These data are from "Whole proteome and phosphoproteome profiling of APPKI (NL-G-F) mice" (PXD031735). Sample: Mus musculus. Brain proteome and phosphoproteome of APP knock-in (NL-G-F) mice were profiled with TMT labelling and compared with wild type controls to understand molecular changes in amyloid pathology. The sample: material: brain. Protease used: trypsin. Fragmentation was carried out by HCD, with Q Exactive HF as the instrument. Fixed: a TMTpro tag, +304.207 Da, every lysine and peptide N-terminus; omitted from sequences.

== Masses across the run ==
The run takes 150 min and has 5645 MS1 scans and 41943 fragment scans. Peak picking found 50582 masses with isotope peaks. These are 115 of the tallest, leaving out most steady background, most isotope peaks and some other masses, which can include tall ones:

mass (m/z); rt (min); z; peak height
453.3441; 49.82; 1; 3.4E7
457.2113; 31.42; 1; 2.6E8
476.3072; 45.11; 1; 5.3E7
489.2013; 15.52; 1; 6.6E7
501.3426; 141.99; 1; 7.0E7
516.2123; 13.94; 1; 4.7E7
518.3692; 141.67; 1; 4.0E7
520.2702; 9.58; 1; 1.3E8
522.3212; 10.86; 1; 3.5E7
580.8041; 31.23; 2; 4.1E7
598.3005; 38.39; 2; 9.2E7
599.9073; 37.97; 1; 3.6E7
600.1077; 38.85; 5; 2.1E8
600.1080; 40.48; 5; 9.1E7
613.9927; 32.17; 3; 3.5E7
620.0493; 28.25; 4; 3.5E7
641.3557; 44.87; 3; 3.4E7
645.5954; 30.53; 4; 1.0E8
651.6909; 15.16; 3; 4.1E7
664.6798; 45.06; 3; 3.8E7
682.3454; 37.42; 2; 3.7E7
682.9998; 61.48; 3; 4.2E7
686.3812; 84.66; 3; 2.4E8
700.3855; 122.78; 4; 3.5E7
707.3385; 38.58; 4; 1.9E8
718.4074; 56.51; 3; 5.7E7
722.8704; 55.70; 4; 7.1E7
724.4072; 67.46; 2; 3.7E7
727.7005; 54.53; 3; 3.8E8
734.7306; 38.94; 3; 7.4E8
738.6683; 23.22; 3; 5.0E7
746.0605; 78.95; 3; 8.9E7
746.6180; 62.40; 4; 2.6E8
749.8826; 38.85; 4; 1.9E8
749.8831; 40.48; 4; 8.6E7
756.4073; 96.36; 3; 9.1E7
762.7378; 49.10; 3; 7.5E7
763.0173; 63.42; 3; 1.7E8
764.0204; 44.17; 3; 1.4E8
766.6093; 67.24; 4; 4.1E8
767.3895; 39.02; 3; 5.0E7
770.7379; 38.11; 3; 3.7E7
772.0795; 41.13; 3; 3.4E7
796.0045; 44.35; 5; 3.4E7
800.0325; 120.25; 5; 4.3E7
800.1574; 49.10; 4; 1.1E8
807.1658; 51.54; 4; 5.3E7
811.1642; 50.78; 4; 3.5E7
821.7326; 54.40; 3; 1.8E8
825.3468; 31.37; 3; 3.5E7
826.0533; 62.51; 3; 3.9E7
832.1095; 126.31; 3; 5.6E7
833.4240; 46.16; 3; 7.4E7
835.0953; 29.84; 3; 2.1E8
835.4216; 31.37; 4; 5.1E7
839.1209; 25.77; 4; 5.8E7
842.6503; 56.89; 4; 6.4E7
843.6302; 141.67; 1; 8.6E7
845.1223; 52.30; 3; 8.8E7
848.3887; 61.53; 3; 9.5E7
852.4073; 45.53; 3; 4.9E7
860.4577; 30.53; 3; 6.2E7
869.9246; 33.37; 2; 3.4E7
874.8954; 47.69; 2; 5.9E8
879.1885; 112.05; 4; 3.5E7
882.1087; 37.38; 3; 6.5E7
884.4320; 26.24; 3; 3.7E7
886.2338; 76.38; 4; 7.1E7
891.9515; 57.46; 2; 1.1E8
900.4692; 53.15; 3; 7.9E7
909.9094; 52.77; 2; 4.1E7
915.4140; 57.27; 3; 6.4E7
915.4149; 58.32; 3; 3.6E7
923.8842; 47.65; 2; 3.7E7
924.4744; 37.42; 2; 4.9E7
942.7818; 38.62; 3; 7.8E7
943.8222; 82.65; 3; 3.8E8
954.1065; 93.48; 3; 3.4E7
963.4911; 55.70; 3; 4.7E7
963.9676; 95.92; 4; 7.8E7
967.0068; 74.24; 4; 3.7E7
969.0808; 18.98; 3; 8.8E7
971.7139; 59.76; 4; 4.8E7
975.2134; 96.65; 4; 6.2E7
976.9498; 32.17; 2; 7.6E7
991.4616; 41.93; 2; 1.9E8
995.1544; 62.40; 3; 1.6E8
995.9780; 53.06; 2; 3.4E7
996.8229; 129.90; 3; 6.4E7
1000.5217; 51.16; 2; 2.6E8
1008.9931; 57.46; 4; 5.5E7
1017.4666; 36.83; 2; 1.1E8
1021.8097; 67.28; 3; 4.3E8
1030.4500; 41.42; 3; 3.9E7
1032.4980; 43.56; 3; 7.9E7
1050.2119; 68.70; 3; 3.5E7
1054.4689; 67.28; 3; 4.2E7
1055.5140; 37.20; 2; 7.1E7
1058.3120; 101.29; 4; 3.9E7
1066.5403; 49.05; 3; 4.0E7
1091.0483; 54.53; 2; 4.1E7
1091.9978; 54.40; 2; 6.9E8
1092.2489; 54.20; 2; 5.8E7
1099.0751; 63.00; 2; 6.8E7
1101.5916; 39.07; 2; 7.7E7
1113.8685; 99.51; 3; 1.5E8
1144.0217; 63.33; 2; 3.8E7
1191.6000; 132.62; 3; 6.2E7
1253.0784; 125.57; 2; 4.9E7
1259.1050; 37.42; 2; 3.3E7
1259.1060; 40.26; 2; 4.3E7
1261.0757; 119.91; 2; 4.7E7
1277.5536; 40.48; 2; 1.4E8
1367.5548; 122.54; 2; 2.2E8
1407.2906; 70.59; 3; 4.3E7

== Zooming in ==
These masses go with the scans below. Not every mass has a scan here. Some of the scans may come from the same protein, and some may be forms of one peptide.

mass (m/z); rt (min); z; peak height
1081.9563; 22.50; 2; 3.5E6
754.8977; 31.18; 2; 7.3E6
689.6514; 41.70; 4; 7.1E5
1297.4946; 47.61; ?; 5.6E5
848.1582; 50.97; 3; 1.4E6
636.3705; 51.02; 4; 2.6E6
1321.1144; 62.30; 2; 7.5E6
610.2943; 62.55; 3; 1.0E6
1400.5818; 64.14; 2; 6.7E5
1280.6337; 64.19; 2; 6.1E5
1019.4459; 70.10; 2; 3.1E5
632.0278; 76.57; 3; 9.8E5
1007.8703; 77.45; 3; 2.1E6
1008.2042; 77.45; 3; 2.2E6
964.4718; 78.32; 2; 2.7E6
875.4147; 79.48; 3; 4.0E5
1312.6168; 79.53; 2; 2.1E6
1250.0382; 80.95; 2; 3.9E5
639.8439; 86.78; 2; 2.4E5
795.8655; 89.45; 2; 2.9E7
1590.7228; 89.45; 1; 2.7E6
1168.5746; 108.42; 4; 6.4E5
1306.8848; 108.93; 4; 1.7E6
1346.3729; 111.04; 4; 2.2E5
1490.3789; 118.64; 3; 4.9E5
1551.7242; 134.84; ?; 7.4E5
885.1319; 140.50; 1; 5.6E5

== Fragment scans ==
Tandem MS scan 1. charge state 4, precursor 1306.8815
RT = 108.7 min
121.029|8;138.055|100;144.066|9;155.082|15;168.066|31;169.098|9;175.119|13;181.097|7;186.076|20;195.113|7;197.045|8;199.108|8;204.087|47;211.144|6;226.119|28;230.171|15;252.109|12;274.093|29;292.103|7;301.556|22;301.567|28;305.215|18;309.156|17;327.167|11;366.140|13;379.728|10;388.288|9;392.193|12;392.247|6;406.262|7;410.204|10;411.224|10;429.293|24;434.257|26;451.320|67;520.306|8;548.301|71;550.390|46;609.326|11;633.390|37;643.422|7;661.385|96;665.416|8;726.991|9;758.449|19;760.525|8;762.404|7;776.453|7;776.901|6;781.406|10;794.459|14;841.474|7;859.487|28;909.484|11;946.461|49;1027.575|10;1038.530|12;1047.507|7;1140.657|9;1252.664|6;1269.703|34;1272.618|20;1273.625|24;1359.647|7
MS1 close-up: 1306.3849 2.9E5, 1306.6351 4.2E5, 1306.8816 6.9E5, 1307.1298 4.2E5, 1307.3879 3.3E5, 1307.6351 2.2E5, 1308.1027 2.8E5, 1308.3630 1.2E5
Fragment assignments: -
ID: unidentified

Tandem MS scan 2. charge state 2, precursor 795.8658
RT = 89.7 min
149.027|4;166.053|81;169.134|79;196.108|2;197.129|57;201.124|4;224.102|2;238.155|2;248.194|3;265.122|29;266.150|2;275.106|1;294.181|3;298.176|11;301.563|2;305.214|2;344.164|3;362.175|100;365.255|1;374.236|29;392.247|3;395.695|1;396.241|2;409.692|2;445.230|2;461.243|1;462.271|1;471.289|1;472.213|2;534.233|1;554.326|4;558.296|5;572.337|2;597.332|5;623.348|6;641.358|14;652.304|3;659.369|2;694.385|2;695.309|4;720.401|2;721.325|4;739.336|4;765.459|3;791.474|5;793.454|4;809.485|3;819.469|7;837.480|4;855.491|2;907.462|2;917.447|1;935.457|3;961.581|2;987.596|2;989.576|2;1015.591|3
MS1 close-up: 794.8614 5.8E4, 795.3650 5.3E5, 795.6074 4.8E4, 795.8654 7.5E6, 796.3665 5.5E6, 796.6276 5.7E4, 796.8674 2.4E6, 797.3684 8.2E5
Fragment assignments:
mz,ion
166.05,y1 +M(ox)
265.12,y2 +V
362.18,y3 +P
461.24,y4 +V
558.30,y5 +P
472.21,b1 +S(ph)
201.12,y2-CH4SO
298.18,y3-CH4SO
344.16,y3-H2O
471.29,b2-H3PO4
572.34,b3-H3PO4
652.30,b3-H2O
739.34,b4-H3PO4
935.46,b6-H3PO4
169.13,internal PV-CO
197.13,internal PV
294.18,internal PVP
305.21,intact tag
ID: S(ph)PTS(ph)PVPVPVM(ox), probability 0.95

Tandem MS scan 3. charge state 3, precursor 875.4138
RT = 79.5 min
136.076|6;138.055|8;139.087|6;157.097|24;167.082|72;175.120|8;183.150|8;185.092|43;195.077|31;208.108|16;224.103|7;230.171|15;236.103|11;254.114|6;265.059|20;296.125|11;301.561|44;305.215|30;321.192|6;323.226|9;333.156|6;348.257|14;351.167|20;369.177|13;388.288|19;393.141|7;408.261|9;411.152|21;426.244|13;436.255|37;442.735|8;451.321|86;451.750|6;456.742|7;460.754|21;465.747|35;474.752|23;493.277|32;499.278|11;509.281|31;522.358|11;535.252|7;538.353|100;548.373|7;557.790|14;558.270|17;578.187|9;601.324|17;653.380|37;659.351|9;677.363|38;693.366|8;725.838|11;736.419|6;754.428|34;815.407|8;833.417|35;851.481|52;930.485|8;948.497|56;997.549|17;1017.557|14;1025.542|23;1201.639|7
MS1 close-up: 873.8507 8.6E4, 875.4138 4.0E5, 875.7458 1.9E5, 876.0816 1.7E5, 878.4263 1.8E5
Fragment assignments:
mz,ion
451.32,y1 +K
538.35,y2 +S
653.38,y3 +D
754.43,y4 +T
851.48,y5 +P
426.24,y5²⁺
558.27,y7²⁺ +PS(ph)
436.26,b1 +M
493.28,b2 +G
677.36,b4 +PS
736.42,y4-H2O
460.75,y6-H3PO4²⁺
1017.56,y7-H3PO4
509.28,y7-H3PO4²⁺
1201.64,y9-H3PO4
601.32,y9-H3PO4²⁺
693.37,y11-H3PO4²⁺
659.35,b4-H2O
833.42,b6-H3PO4
408.26,a1
157.10,internal PS-CO
167.08,internal PS-H2O
185.09,internal PS
265.06,internal S(ph)P
369.18,internal PSPS
578.19,internal PS(ph)PTD
305.22,intact tag
ID: MGPSSS(ph)PIPSPSPS(ph)PTDSK, probability 0.85; MGPSS(ph)SPIPSPSPS(ph)PTDSK, probability 0.15
The fragments leave the site open.

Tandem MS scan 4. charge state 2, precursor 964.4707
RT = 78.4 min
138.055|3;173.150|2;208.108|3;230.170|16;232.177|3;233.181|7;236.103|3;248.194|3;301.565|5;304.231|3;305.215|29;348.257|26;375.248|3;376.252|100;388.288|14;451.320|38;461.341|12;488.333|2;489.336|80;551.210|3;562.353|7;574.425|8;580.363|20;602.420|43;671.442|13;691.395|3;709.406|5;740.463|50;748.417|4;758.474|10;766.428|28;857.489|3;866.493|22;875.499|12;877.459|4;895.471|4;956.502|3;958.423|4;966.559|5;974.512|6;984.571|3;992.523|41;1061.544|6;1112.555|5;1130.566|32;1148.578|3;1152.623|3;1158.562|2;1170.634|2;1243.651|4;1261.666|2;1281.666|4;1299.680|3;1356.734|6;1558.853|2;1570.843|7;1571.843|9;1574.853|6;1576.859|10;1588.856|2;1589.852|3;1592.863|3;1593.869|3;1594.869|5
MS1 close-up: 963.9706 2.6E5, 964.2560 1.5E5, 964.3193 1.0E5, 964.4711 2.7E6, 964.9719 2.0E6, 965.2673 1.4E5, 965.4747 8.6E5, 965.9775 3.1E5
Fragment assignments:
mz,ion
451.32,y1 +K
580.36,y2 +E
709.41,y3 +E
766.43,y4 +G
895.47,y5 +E
992.52,y6 +P
376.25,b1 +A
489.34,b2 +L
602.42,b3 +L
562.35,y2-H2O
691.40,y3-H2O
748.42,y4-H2O
877.46,y5-H2O
974.51,y6-H2O
1061.54,y7-H3PO4
671.44,b4-H3PO4
348.26,a1
461.34,a2
574.43,a3
305.22,intact tag
ID: ALLS(ph)S(ph)PEGEEK, probability 0.99

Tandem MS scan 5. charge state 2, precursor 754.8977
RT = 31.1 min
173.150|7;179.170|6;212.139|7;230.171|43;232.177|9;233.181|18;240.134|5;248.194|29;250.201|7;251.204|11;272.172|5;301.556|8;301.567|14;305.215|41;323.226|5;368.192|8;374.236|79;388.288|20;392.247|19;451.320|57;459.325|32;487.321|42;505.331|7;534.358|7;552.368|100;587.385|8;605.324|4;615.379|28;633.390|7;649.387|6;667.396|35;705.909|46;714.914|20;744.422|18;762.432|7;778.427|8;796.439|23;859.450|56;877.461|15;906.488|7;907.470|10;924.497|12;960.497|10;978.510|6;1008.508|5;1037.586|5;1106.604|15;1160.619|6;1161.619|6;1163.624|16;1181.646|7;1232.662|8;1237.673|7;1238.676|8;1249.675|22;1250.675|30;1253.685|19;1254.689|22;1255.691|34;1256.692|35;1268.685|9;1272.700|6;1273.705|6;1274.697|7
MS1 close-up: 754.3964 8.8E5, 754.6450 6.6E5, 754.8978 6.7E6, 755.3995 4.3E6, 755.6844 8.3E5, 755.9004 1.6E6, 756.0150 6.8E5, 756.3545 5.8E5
Fragment assignments:
mz,ion
451.32,y1 +K
552.37,y2 +T
667.40,y3 +D
796.44,y4 +E
924.50,y5 +Q
1037.59,y6 +I
534.36,y2-H2O
649.39,y3-H2O
778.43,y4-H2O
906.49,y5-H2O
907.47,y5-NH3
487.32,b2-H3PO4
615.38,b3-H3PO4
744.42,b4-H3PO4
859.45,b5-H3PO4
960.50,b6-H3PO4
705.91,precursor-H3PO4²⁺
305.22,intact tag
ID: S(ph)IQEDTK, probability 0.99

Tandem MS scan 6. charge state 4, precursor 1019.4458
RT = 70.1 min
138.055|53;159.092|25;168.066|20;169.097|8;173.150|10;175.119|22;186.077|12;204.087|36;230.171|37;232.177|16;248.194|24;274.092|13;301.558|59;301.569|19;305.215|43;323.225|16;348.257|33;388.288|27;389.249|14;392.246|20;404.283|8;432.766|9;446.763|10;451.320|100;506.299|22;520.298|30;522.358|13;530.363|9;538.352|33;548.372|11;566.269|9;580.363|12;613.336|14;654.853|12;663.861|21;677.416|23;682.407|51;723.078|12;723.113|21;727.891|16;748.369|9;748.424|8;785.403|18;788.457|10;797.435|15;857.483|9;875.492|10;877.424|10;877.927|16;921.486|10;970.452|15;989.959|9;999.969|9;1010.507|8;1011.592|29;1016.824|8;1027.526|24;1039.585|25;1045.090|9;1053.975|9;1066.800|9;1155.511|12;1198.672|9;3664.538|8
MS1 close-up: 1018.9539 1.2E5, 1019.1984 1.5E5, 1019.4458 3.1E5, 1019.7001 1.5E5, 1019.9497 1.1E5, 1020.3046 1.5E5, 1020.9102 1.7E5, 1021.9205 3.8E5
Fragment assignments:
mz,ion
451.32,y1 +K
538.35,y2 +S
682.41,y4 +GS
797.44,y5 +D
1027.53,y7 +TE
446.76,b6²⁺
1039.59,b7 +F
520.30,b7²⁺
613.34,b8²⁺ +W
663.86,b9²⁺ +T
727.89,b10²⁺ +Q
785.40,b11²⁺ +D
1010.51,y7-NH3
748.37,y11-H3PO4²⁺
788.46,b5-NH3
875.49,b6-NH3
654.85,b9-H2O²⁺
877.42,b13-H3PO4²⁺
1011.59,a7
159.09,W immonium
305.22,intact tag
877.93,b13-H3PO4²⁺ iso1
ID: RSTGVSFWTQDS(ph)DENEQERQS(ph)DTEDGSSK as its M+1 isotope, probability 0.85

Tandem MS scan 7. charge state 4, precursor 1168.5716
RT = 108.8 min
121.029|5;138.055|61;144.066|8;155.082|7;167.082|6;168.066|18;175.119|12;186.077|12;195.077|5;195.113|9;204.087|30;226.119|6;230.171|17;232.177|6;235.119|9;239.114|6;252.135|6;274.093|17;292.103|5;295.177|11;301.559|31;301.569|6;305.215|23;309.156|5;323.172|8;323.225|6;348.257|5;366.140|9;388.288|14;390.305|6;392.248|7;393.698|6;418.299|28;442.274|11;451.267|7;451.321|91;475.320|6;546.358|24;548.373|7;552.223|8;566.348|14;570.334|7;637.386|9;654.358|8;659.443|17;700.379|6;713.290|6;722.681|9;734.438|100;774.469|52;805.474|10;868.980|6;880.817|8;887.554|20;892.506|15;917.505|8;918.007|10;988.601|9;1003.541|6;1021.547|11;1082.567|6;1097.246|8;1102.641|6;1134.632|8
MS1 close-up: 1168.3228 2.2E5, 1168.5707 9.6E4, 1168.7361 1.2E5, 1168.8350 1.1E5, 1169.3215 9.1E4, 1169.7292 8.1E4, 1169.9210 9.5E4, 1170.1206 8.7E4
Fragment assignments:
mz,ion
451.32,y1 +K
566.35,y2 +D
637.39,y3 +A
734.44,y4 +P
805.47,y5 +A
892.51,y6 +S
1021.55,y7 +E
1134.63,y8 +L
868.98,y14²⁺
917.51,y15²⁺ +P
418.30,b1 +I
475.32,b2 +G
546.36,b3 +A
659.44,b4 +L
774.47,b5 +D
887.55,b6 +L
988.60,b7 +T
1102.64,b8 +N
1003.54,y7-H2O
390.31,a1
195.11,internal PP
235.12,internal PH
239.11,internal TH
305.22,intact tag
918.01,y15²⁺ iso1
ID: IGALDLTNSSSSSSPTTTTHS(ph)PAAS(ph)PPPHTAVLESAPADK as its M+2 isotope, probability 0.10; IGALDLTNSSSSSS(ph)PTTTTHS(ph)PAASPPPHTAVLESAPADK as its M+2 isotope, probability 0.10; IGALDLTNSSSSSS(ph)PTTTTHSPAAS(ph)PPPHTAVLESAPADK as its M+2 isotope, probability 0.10
The fragments leave the site open.

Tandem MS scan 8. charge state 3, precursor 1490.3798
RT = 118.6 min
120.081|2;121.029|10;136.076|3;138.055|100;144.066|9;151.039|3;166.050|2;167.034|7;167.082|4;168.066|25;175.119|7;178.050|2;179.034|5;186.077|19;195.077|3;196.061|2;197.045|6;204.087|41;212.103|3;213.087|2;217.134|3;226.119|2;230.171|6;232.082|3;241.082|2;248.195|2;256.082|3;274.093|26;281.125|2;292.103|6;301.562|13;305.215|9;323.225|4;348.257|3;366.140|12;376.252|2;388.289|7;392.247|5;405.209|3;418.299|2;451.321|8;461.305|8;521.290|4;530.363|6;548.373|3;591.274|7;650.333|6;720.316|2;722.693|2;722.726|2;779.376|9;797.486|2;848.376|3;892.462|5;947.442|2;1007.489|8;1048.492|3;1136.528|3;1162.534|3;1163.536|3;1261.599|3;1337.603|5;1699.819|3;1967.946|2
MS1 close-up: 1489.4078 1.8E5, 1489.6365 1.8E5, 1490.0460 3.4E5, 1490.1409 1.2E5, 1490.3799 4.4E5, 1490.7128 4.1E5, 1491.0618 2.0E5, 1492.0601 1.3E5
Fragment assignments:
mz,ion
175.12,y1 +R
405.21,y3 +TE
591.27,y5 +GE
720.32,y6 +E
848.38,y7 +Q
947.44,y8 +V
1048.49,y9 +T
1162.53,y10 +N
1261.60,y11 +V
1699.82,y15
392.25,b1 +S
521.29,b2 +E
650.33,b3 +E
779.38,b4 +E
892.46,b5 +L
1007.49,b6 +D
1136.53,b7 +E
1337.60,b9 +SN
120.08,F immonium
136.08,Y immonium
305.22,intact tag
1163.54,y10 iso1
ID: SEEELDESNPFYEPKPTS(ph)PNNLVNTVQEGETER as its M+2 isotope, probability 0.65; SEEELDESNPFY(ph)EPKPTSPNNLVNTVQEGETER as its M+2 isotope, probability 0.20; SEEELDESNPFYEPKPT(ph)SPNNLVNTVQEGETER as its M+2 isotope, probability 0.10
The fragments leave the site open.

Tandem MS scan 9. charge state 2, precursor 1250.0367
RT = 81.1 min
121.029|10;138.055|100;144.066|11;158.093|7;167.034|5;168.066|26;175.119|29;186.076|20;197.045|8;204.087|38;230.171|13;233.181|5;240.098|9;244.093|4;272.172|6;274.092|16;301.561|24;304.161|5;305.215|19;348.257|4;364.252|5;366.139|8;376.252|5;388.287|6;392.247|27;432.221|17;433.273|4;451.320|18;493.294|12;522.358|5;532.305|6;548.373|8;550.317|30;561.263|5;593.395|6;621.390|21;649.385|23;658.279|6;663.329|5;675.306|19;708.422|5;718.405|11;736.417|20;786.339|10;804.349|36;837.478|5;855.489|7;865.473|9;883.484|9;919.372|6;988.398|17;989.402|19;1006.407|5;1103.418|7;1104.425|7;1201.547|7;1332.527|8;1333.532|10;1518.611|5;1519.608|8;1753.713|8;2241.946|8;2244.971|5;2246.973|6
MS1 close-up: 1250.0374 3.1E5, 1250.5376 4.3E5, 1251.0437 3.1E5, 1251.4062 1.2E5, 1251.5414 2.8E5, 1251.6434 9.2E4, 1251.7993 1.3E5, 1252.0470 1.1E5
Fragment assignments:
mz,ion
175.12,y1 +R
304.16,y2 +E
432.22,y3 +Q
561.26,y4 +E
675.31,y5 +N
804.35,y6 +E
919.37,y7 +D
392.25,b1 +S
493.29,b2 +T
550.32,b3 +G
649.39,b4 +V
736.42,b5 +S
883.48,b6 +F
158.09,y1-NH3
658.28,y5-NH3
786.34,y6-H2O
988.40,y8-H3PO4
1103.42,y9-H3PO4
1332.53,y11-H3PO4
1518.61,y12-H3PO4
532.31,b3-H2O
718.41,b5-H2O
865.47,b6-H2O
364.25,a1
621.39,a4
708.42,a5
855.49,a6
305.22,intact tag
989.40,y8-H3PO4 iso1
1104.43,y9-H3PO4 iso1
1333.53,y11-H3PO4 iso1
1519.61,y12-H3PO4 iso1
ID: STGVSFWTQDS(ph)DENEQER, probability 0.75; STGVSFWT(ph)QDSDENEQER, probability 0.25
The fragments leave the site open.

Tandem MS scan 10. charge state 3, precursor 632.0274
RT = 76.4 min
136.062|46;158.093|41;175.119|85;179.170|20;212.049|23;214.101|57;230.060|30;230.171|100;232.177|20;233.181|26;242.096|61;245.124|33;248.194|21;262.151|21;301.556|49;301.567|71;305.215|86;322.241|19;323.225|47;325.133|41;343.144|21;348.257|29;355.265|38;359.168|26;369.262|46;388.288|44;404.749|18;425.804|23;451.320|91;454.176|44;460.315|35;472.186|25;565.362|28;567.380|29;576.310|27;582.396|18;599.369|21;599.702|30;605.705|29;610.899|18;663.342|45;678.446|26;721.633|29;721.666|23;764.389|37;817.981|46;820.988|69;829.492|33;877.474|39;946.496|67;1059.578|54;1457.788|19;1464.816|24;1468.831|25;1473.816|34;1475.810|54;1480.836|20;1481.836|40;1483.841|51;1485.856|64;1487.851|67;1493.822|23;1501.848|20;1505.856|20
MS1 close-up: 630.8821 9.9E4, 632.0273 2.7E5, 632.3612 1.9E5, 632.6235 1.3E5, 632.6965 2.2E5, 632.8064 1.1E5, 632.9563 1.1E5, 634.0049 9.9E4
Fragment assignments:
mz,ion
175.12,y1 +R
262.15,y2 +S
576.31,y5 +SLN
663.34,y6 +S
764.39,y7 +T
877.47,y8 +L
369.26,b1²⁺ +K
425.80,b2²⁺ +L
158.09,y1-NH3
245.12,y2-NH3
359.17,y3-NH3
946.50,y9-H3PO4
1059.58,y10-H3PO4
460.32,b3-H3PO4²⁺
567.38,b5-H3PO4²⁺
610.90,b6-H3PO4²⁺
1501.85,b8-NH3
599.37,precursor-H3PO4³⁺
305.22,intact tag
599.70,precursor-H3PO4³⁺ iso1
ID: KLS(ph)LTSSLNSR, probability 0.99

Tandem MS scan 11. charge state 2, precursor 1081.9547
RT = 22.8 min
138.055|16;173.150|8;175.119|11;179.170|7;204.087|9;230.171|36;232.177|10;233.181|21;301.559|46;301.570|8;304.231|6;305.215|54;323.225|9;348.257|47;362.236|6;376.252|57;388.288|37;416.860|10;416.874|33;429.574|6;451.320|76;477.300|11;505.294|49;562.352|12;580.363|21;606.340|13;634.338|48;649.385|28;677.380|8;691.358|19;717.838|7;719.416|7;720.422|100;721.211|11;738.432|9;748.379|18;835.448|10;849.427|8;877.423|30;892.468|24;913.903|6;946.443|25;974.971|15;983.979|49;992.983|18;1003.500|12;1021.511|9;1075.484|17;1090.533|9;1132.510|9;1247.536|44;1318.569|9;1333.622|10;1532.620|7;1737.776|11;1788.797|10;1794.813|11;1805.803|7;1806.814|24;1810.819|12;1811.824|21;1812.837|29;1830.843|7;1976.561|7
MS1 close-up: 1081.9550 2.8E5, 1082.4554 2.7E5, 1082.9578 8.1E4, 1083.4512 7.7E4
Fragment assignments:
mz,ion
451.32,y1 +K
580.36,y2 +E
376.25,b1 +A
505.29,b2 +E
634.34,b3 +E
691.36,b4 +G
748.38,b5 +G
877.42,b6 +E
562.35,y2-H2O
649.39,y3-H3PO4
720.42,y4-H3PO4
835.45,y5-H3PO4
892.47,y6-H3PO4
1021.51,y7-H3PO4
946.44,b7-H3PO4
1075.48,b8-H3PO4
1132.51,b9-H3PO4
1247.54,b10-H3PO4
1318.57,b11-H3PO4
348.26,a1
477.30,a2
606.34,a3
849.43,a6
305.22,intact tag
ID: AEEGGES(ph)EGDAS(ph)EK, probability 0.99

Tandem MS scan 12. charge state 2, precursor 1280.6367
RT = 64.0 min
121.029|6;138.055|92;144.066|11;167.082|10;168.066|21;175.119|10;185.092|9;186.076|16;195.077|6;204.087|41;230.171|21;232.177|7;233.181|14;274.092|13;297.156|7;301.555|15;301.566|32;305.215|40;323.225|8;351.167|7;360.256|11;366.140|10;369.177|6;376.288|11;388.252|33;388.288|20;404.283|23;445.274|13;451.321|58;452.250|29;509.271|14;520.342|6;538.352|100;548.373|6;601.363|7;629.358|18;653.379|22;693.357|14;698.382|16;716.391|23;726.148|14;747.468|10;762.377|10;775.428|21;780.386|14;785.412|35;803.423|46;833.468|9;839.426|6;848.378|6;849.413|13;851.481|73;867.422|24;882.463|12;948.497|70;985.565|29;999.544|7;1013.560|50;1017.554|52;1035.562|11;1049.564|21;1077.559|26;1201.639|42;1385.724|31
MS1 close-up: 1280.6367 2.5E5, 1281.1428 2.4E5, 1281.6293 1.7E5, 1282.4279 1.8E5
Against scan 3, the neutral mass is about 63.96 Da lighter. Recurring here: scan 3's y1, y2, y3 and y5.
Fragment assignments:
mz,ion
451.32,y1 +K
538.35,y2 +S
653.38,y3 +D
851.48,y5 +PT
452.25,b1 +M(ox)
509.27,b2 +G
693.36,b4 +PS
780.39,b5 +S
867.42,b6 +S
1077.56,b8 +PI
520.34,y2-H2O
833.47,y5-H2O
1017.55,y7-H3PO4
1201.64,y9-H3PO4
1385.72,y11-H3PO4
445.27,b2-CH4SO
629.36,b4-CH4SO
716.39,b5-CH4SO
762.38,b5-H2O
803.42,b6-CH4SO
849.41,b6-H2O
1013.56,b8-CH4SO
839.43,a6
1049.56,a8
369.18,internal PSPS
305.22,intact tag
ID: M(ox)GPSSSPIPSPSPS(ph)PTDSK, probability 0.65; M(ox)GPSSSPIPSPS(ph)PSPTDSK, probability 0.30
The fragments leave the site open.

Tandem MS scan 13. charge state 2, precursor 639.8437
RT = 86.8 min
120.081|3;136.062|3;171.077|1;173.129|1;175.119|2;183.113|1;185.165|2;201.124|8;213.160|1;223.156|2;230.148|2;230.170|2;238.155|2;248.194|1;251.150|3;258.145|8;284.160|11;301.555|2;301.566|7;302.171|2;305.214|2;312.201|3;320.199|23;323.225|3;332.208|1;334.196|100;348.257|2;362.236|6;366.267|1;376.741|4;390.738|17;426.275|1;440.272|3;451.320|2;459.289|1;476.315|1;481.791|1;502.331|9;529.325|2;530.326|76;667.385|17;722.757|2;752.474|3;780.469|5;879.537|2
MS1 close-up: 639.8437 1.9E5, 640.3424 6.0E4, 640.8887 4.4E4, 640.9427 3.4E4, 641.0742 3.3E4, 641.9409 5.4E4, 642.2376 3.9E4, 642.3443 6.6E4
Fragment assignments:
mz,ion
362.24,b1 +G
459.29,b2 +P
530.33,b3 +A
667.39,b4 +H
334.20,b4²⁺
780.47,b5 +L
390.74,b5²⁺
879.54,b6 +V
440.27,b6²⁺
201.12,y2-H3PO4
302.17,y3-H3PO4
481.79,b7-H2O²⁺
502.33,a3
752.47,a5
185.17,internal LV-CO
213.16,internal LV
223.16,internal HL-CO
251.15,internal HL
305.21,intact tag
ID: GPAHLVTS(ph)L, probability 0.70; GPAHLVT(ph)SL, probability 0.30
The fragments leave the site open.

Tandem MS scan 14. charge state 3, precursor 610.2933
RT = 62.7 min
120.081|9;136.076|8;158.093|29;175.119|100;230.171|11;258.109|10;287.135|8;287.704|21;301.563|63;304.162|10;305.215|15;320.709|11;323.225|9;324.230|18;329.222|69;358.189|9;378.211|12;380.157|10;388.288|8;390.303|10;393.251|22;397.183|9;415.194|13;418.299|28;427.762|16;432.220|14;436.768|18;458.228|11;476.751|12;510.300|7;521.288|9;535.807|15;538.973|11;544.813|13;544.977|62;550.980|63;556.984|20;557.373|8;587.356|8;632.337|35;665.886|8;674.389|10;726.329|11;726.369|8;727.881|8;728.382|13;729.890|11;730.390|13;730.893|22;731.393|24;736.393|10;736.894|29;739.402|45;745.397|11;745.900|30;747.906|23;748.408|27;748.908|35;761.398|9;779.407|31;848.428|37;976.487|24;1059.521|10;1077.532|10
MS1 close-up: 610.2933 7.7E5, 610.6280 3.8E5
Fragment assignments:
mz,ion
175.12,y1 +R
304.16,y2 +E
432.22,y3 +Q
632.34,y5 +SL
779.41,y6 +F
418.30,b1 +I
287.70,b2²⁺ +R
378.21,b3²⁺ +T(ph)
158.09,y1-NH3
287.14,y2-NH3
415.19,y3-NH3
761.40,y6-H2O
848.43,y7-H3PO4
976.49,y8-H3PO4
557.37,b2-NH3
329.22,b3-H3PO4²⁺
393.25,b4-H3PO4²⁺
476.75,b5-H3PO4²⁺
390.30,a1
458.23,internal SLQE
120.08,F immonium
305.22,intact tag
ID: IRT(ph)QS(ph)FSLQER, probability 0.98

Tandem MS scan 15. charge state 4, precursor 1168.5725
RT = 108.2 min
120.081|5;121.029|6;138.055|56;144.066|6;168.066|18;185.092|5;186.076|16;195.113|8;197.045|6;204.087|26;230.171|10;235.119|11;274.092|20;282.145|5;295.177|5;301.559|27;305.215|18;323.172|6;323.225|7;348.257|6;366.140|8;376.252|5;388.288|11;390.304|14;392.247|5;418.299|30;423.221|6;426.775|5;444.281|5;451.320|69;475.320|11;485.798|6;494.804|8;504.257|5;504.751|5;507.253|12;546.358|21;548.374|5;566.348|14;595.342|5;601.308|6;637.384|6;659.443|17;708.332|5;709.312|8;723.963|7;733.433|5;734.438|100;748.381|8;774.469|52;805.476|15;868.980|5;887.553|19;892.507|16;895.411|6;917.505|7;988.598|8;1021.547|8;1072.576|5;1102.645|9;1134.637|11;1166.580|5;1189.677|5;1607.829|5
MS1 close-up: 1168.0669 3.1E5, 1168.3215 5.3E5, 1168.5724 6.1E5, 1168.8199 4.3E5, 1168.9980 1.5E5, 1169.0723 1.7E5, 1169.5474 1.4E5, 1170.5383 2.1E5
Fragment assignments:
mz,ion
451.32,y1 +K
566.35,y2 +D
637.38,y3 +A
734.44,y4 +P
805.48,y5 +A
892.51,y6 +S
1021.55,y7 +E
1134.64,y8 +L
868.98,y14²⁺
917.51,y15²⁺ +P
418.30,b1 +I
475.32,b2 +G
546.36,b3 +A
659.44,b4 +L
774.47,b5 +D
887.55,b6 +L
988.60,b7 +T
1102.65,b8 +N
1189.68,b9 +S
1166.58,b21-H3PO4²⁺
390.30,a1
185.09,internal SP
195.11,internal PP
235.12,internal PH
504.26,internal PPHTA
601.31,internal PPPHTA
305.22,intact tag
ID: IGALDLTNSSSSSS(ph)PTTTTHSPAAS(ph)PPPHTAVLESAPADK as its M+2 isotope, probability 0.15; IGALDLTNSSSSSSPTTTTHS(ph)PAAS(ph)PPPHTAVLESAPADK as its M+2 isotope, probability 0.15; IGALDLTNSSSSSS(ph)PTTTTHS(ph)PAASPPPHTAVLESAPADK as its M+2 isotope, probability 0.05
The fragments leave the site open.

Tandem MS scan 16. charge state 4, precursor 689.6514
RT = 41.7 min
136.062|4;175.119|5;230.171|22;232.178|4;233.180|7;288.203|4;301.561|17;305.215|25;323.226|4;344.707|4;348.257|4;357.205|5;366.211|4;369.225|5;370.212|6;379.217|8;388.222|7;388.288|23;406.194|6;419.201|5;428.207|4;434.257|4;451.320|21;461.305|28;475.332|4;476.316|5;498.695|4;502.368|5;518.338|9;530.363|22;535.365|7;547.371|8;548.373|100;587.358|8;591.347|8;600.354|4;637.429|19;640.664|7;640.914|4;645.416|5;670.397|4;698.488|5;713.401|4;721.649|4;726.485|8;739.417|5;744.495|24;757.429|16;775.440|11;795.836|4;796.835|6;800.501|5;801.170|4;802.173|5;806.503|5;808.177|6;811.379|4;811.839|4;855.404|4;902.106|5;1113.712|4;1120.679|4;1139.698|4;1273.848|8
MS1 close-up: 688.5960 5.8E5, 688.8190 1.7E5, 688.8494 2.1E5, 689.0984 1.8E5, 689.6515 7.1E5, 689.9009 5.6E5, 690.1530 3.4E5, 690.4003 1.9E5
Fragment assignments:
mz,ion
451.32,y1 +K
548.37,y2 +P
744.50,y4 +PV
1273.85,y6 +PK
637.43,y6²⁺
902.11,y8²⁺ +PK
518.34,b2 +GR
530.36,y2-H2O
726.49,y4-H2O
587.36,b3-H3PO4
344.71,b4-H3PO4²⁺
855.40,b5-H3PO4
428.21,b5-H3PO4²⁺
305.22,intact tag
ID: GRS(ph)TS(ph)PKPKPVPK, probability 0.85; GRST(ph)S(ph)PKPKPVPK, probability 0.15
The fragments leave the site open.

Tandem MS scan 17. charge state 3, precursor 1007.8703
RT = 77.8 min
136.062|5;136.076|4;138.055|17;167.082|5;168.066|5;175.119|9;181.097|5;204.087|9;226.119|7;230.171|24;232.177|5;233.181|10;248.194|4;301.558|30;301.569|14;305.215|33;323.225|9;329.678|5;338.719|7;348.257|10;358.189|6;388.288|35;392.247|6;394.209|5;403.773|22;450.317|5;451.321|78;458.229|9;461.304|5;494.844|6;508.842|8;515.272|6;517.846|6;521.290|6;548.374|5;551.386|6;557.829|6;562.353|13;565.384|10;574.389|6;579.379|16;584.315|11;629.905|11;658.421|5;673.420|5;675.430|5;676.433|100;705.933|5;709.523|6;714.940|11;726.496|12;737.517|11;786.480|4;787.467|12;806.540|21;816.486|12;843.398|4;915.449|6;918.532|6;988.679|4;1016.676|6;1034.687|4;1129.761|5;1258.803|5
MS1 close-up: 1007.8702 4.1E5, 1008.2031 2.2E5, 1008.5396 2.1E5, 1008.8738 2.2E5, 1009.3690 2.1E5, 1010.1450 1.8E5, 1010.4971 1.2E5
Fragment assignments:
mz,ion
451.32,y1 +K
579.38,y2 +Q
676.43,y3 +P
338.72,y3²⁺
918.53,y5 +NQ
737.52,b1 +K
557.83,b4²⁺ +S(ph)PL
562.35,y2-NH3
658.42,y3-H2O
786.48,y4-H2O
787.47,y4-NH3
806.54,b2-H3PO4
403.77,b2-H3PO4²⁺
1016.68,b4-H3PO4
508.84,b4-H3PO4²⁺
1129.76,b5-H3PO4
565.38,b5-H3PO4²⁺
1258.80,b6-H3PO4
629.91,b6-H3PO4²⁺
673.42,b7-H3PO4²⁺
816.49,b10-H3PO4²⁺
709.52,a1
226.12,internal QP
305.22,intact tag
ID: KS(ph)PLIESTANMENNQPQK, probability 0.99

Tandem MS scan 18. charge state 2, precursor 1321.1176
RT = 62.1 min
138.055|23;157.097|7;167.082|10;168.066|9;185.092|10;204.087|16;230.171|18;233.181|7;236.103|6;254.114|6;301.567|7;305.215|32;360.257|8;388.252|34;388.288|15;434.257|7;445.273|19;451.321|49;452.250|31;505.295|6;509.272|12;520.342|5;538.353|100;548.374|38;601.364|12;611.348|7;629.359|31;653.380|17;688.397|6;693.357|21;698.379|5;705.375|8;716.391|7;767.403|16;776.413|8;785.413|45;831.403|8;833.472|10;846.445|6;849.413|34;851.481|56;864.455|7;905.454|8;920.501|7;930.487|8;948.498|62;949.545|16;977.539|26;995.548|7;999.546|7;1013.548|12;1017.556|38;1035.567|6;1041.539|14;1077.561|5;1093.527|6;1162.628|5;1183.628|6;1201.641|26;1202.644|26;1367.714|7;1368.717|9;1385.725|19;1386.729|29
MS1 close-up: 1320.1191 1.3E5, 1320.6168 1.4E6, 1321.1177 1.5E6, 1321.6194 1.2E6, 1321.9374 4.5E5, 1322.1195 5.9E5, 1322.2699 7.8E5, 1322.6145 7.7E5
Fragment assignments:
mz,ion
451.32,y1 +K
538.35,y2 +S
653.38,y3 +D
851.48,y5 +PT
452.25,b1 +M(ox)
509.27,b2 +G
693.36,b4 +PS
520.34,y2-H2O
833.47,y5-H2O
920.50,y6-H3PO4
1017.56,y7-H3PO4
1201.64,y9-H3PO4
1385.73,y11-H3PO4
445.27,b2-CH4SO
629.36,b4-CH4SO
716.39,b5-CH4SO
849.41,b6-H3PO4
1093.53,b8-CH4SO
305.22,intact tag
1202.64,y9-H3PO4 iso1
1386.73,y11-H3PO4 iso1
ID: M(ox)GPSSS(ph)PIPSPSPS(ph)PTDSK as its M+1 isotope, probability 0.55; M(ox)GPSSSPIPS(ph)PSPS(ph)PTDSK as its M+1 isotope, probability 0.15; M(ox)GPSS(ph)SPIPSPSPS(ph)PTDSK as its M+1 isotope, probability 0.15; M(ox)GPSSS(ph)PIPSPS(ph)PSPTDSK as its M+1 isotope, probability 0.05
The fragments leave the site open.

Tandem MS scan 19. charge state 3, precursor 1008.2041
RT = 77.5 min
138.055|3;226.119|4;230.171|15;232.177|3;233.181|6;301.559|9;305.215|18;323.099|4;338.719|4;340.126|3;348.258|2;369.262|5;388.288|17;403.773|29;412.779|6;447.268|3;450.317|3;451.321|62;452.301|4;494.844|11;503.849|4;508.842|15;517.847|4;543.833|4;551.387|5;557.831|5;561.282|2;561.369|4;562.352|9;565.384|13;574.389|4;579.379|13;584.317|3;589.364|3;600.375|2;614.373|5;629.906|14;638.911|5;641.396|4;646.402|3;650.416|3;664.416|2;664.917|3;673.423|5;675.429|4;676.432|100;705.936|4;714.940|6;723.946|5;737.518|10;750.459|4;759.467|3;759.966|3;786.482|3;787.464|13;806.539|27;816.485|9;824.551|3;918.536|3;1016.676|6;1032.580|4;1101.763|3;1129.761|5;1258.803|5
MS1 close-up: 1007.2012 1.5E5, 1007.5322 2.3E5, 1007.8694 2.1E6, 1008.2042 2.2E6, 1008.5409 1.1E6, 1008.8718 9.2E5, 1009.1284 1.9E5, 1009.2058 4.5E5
Fragment assignments:
mz,ion
451.32,y1 +K
579.38,y2 +Q
676.43,y3 +P
338.72,y3²⁺
918.54,y5 +NQ
1032.58,y6 +N
737.52,b1 +K
369.26,b1²⁺
557.83,b4²⁺ +S(ph)PL
614.37,b5²⁺ +I
561.37,y2-H2O
562.35,y2-NH3
786.48,y4-H2O
787.46,y4-NH3
806.54,b2-H3PO4
403.77,b2-H3PO4²⁺
452.30,b3-H3PO4²⁺
1016.68,b4-H3PO4
508.84,b4-H3PO4²⁺
1129.76,b5-H3PO4
565.38,b5-H3PO4²⁺
1258.80,b6-H3PO4
629.91,b6-H3PO4²⁺
673.42,b7-H3PO4²⁺
723.95,b8-H3PO4²⁺
759.47,b9-H3PO4²⁺
816.49,b10-H3PO4²⁺
226.12,internal QP
305.22,intact tag
759.97,b9-H3PO4²⁺ iso1
ID: KS(ph)PLIESTANMENNQPQK as its M+1 isotope, probability 0.99

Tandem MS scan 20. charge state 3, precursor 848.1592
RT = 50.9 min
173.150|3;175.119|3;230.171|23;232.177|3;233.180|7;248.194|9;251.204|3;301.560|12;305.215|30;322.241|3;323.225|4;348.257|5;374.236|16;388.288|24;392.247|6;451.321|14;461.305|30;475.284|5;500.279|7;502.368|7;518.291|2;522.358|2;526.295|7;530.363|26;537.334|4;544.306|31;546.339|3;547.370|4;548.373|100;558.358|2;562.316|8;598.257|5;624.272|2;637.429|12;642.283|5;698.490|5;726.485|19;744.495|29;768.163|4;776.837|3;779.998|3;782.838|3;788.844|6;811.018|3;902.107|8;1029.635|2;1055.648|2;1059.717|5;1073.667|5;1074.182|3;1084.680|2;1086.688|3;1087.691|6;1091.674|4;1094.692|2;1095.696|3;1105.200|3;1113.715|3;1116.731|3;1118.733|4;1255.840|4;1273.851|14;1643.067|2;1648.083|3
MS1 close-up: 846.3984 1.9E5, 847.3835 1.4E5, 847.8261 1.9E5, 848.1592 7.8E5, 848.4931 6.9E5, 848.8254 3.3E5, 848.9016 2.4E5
Relative to scan 16, this peptide measures about 213.12 Da lighter. The peaks in common include scan 16's y1, y2, y4, y6, y6²⁺ and y8²⁺.
Fragment assignments:
mz,ion
451.32,y1 +K
548.37,y2 +P
744.50,y4 +PV
1273.85,y6 +PK
637.43,y6²⁺
902.11,y8²⁺ +PK
392.25,b1 +S
530.36,y2-H2O
726.49,y4-H2O
475.28,b2-H3PO4
642.28,b3-H3PO4
1059.72,internal PKPK
1255.84,internal PKPKPV
305.22,intact tag
ID: ST(ph)S(ph)PKPKPVPK, probability 0.80; S(ph)TS(ph)PKPKPVPK, probability 0.20
The fragments leave the site open.

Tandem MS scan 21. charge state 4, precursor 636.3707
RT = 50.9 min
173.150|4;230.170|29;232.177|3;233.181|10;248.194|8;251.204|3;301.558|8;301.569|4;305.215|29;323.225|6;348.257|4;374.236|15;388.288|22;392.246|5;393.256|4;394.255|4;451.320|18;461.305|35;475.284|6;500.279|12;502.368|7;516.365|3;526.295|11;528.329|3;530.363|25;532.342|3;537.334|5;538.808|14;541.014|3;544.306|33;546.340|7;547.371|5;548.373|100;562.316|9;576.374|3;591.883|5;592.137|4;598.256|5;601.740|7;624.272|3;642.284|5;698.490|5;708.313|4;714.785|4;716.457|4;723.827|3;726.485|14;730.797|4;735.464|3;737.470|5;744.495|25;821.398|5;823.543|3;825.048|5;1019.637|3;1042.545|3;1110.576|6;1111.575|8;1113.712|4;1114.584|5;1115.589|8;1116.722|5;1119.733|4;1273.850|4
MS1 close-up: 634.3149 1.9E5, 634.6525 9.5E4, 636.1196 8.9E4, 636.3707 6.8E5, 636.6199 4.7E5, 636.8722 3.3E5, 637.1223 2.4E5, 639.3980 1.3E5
Compared with scan 16, the neutral mass is about 213.12 Da lighter. Recurring here: that scan's y1, y2, y4 and y6.
Fragment assignments:
mz,ion
451.32,y1 +K
548.37,y2 +P
744.50,y4 +PV
1273.85,y6 +PK
601.74,y8³⁺ +PK
392.25,b1 +S
530.36,y2-H2O
726.49,y4-H2O
475.28,b2-H3PO4
642.28,b3-H3PO4
823.54,internal PKPVP
305.22,intact tag
ID: ST(ph)S(ph)PKPKPVPK, probability 0.75; S(ph)TS(ph)PKPKPVPK, probability 0.20
The fragments leave the site open.

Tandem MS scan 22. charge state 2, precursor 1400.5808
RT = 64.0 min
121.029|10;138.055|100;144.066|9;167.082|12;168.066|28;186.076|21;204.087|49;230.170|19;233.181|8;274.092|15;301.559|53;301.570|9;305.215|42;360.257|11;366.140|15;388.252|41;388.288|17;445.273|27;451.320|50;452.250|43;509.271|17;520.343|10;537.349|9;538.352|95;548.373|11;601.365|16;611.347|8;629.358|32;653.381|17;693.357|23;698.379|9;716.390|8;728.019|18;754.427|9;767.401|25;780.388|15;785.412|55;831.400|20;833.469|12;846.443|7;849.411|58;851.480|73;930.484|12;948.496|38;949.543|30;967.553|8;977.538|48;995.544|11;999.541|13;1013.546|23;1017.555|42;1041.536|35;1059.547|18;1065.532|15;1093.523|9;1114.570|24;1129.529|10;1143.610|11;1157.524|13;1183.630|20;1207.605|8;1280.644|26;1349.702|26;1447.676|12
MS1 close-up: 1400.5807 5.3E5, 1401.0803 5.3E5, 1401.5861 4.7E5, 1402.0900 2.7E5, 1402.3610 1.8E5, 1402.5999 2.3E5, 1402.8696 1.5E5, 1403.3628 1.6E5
Compared with scan 3, the neutral mass is about 175.93 Da heavier. The peaks in common include scan 3's y1, y2, y3, y4 and y5.
Fragment assignments:
mz,ion
451.32,y1 +K
538.35,y2 +S
653.38,y3 +D
754.43,y4 +T
851.48,y5 +P
452.25,b1 +M(ox)
509.27,b2 +G
693.36,b4 +PS
780.39,b5 +S
1157.52,b8 +S(ph)PI
520.34,y2-H2O
833.47,y5-H2O
1017.56,y7-H3PO4
445.27,b2-CH4SO
629.36,b4-CH4SO
716.39,b5-CH4SO
849.41,b6-H3PO4
1059.55,b8-H3PO4
1093.52,b8-CH4SO
1129.53,a8
305.22,intact tag
ID: M(ox)GPSSS(ph)PIPS(ph)PS(ph)PS(ph)PTDSK, probability 0.95

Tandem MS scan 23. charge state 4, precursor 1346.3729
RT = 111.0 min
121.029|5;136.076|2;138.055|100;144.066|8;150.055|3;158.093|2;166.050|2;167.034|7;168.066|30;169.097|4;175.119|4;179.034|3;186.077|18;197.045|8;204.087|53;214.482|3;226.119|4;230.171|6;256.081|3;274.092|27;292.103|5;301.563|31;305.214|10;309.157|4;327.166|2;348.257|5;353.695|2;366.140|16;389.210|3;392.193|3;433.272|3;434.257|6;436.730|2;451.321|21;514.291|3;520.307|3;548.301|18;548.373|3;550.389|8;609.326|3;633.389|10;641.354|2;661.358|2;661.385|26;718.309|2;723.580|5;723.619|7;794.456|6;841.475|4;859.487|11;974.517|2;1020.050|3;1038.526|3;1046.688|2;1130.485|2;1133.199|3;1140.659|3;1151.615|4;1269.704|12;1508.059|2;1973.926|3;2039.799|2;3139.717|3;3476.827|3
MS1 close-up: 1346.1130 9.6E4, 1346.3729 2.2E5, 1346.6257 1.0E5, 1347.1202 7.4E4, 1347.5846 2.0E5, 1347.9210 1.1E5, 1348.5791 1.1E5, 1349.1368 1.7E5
Fragment assignments: -
ID: not identified

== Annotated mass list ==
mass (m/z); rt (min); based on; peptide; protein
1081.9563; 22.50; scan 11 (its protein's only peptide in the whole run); AEEGGES(ph)EGDAS(ph)EK; Htatsf1 (rests on one peptide)
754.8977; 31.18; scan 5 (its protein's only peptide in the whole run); S(ph)IQEDTK; Ehbp1 (rests on one peptide)
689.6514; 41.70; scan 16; GRS(ph)TS(ph)PKPKPVPK (site uncertain); Mycbp2
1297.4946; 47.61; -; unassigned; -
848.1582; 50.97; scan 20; ST(ph)S(ph)PKPKPVPK (site uncertain); Mycbp2
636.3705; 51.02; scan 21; ST(ph)S(ph)PKPKPVPK (site uncertain); Mycbp2
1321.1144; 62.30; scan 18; M(ox)GPSSS(ph)PIPSPSPS(ph)PTDSK as its M+1 isotope (site uncertain); Prkcg
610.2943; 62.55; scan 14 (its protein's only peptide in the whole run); IRT(ph)QS(ph)FSLQER; Nos3 (rests on one peptide)
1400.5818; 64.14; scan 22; M(ox)GPSSS(ph)PIPS(ph)PS(ph)PS(ph)PTDSK; Prkcg
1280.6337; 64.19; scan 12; M(ox)GPSSSPIPSPSPS(ph)PTDSK (site uncertain); Prkcg
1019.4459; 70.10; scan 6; RSTGVSFWTQDS(ph)DENEQERQS(ph)DTEDGSSK as its M+1 isotope; Ppp1r12a
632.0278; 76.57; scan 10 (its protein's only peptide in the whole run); KLS(ph)LTSSLNSR; Rasgrf2 (rests on one peptide)
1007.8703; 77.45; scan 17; KS(ph)PLIESTANMENNQPQK; Ppp1r12a
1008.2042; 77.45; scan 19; KS(ph)PLIESTANMENNQPQK as its M+1 isotope; Ppp1r12a
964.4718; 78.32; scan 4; ALLS(ph)S(ph)PEGEEK; Mycbp2
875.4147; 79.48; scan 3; MGPSSS(ph)PIPSPSPS(ph)PTDSK (site uncertain); Prkcg
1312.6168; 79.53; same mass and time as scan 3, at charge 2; MGPSSS(ph)PIPSPSPS(ph)PTDSK (site uncertain); Prkcg
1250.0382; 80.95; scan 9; STGVSFWTQDS(ph)DENEQER (site uncertain); Ppp1r12a
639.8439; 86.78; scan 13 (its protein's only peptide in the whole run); GPAHLVTS(ph)L (site uncertain); Adgrl3 (rests on one peptide)
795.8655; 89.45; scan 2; S(ph)PTS(ph)PVPVPVM(ox); Prkcg
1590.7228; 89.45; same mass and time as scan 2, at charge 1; S(ph)PTS(ph)PVPVPVM(ox); Prkcg
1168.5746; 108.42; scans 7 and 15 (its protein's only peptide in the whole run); IGALDLTNSSSSSS(ph)PTTTTHSPAAS(ph)PPPHTAVLESAPADK as its M+2 isotope (only a guess); Rasgrf2, if the peptide is right (rests on one peptide)
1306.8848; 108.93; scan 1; unassigned; -
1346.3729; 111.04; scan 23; unassigned; -
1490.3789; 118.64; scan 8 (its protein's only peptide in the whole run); SEEELDESNPFYEPKPTS(ph)PNNLVNTVQEGETER as its M+2 isotope (site uncertain); Ehbp1 (rests on one peptide)
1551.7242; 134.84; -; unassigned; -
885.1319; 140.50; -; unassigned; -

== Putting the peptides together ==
- Scans 2, 3, 12, 18 and 22: 2 peptides of Protein kinase C gamma type (Prkcg, P63318). These scans cover residues 317-335 and 687-697 of its 697 residues.
- Scans 4, 16, 20 and 21: 3 peptides of E3 ubiquitin-protein ligase MYCBP2 (Mycbp2, Q7TPH6). These scans cover residues 2966-2978 and 3999-4009 of its 4749 residues.
- Scans 5 and 8: 2 peptides of EH domain-binding protein 1 (Ehbp1, Q69ZW3). These scans cover residues 361-393 and 1038-1044 of its 1231 residues.
- Scans 6, 9, 17 and 19: 3 peptides of Protein phosphatase 1 regulatory subunit 12A (Ppp1r12a, Q9DBR7). These scans cover residues 298-315 and 850-878 of its 1029 residues.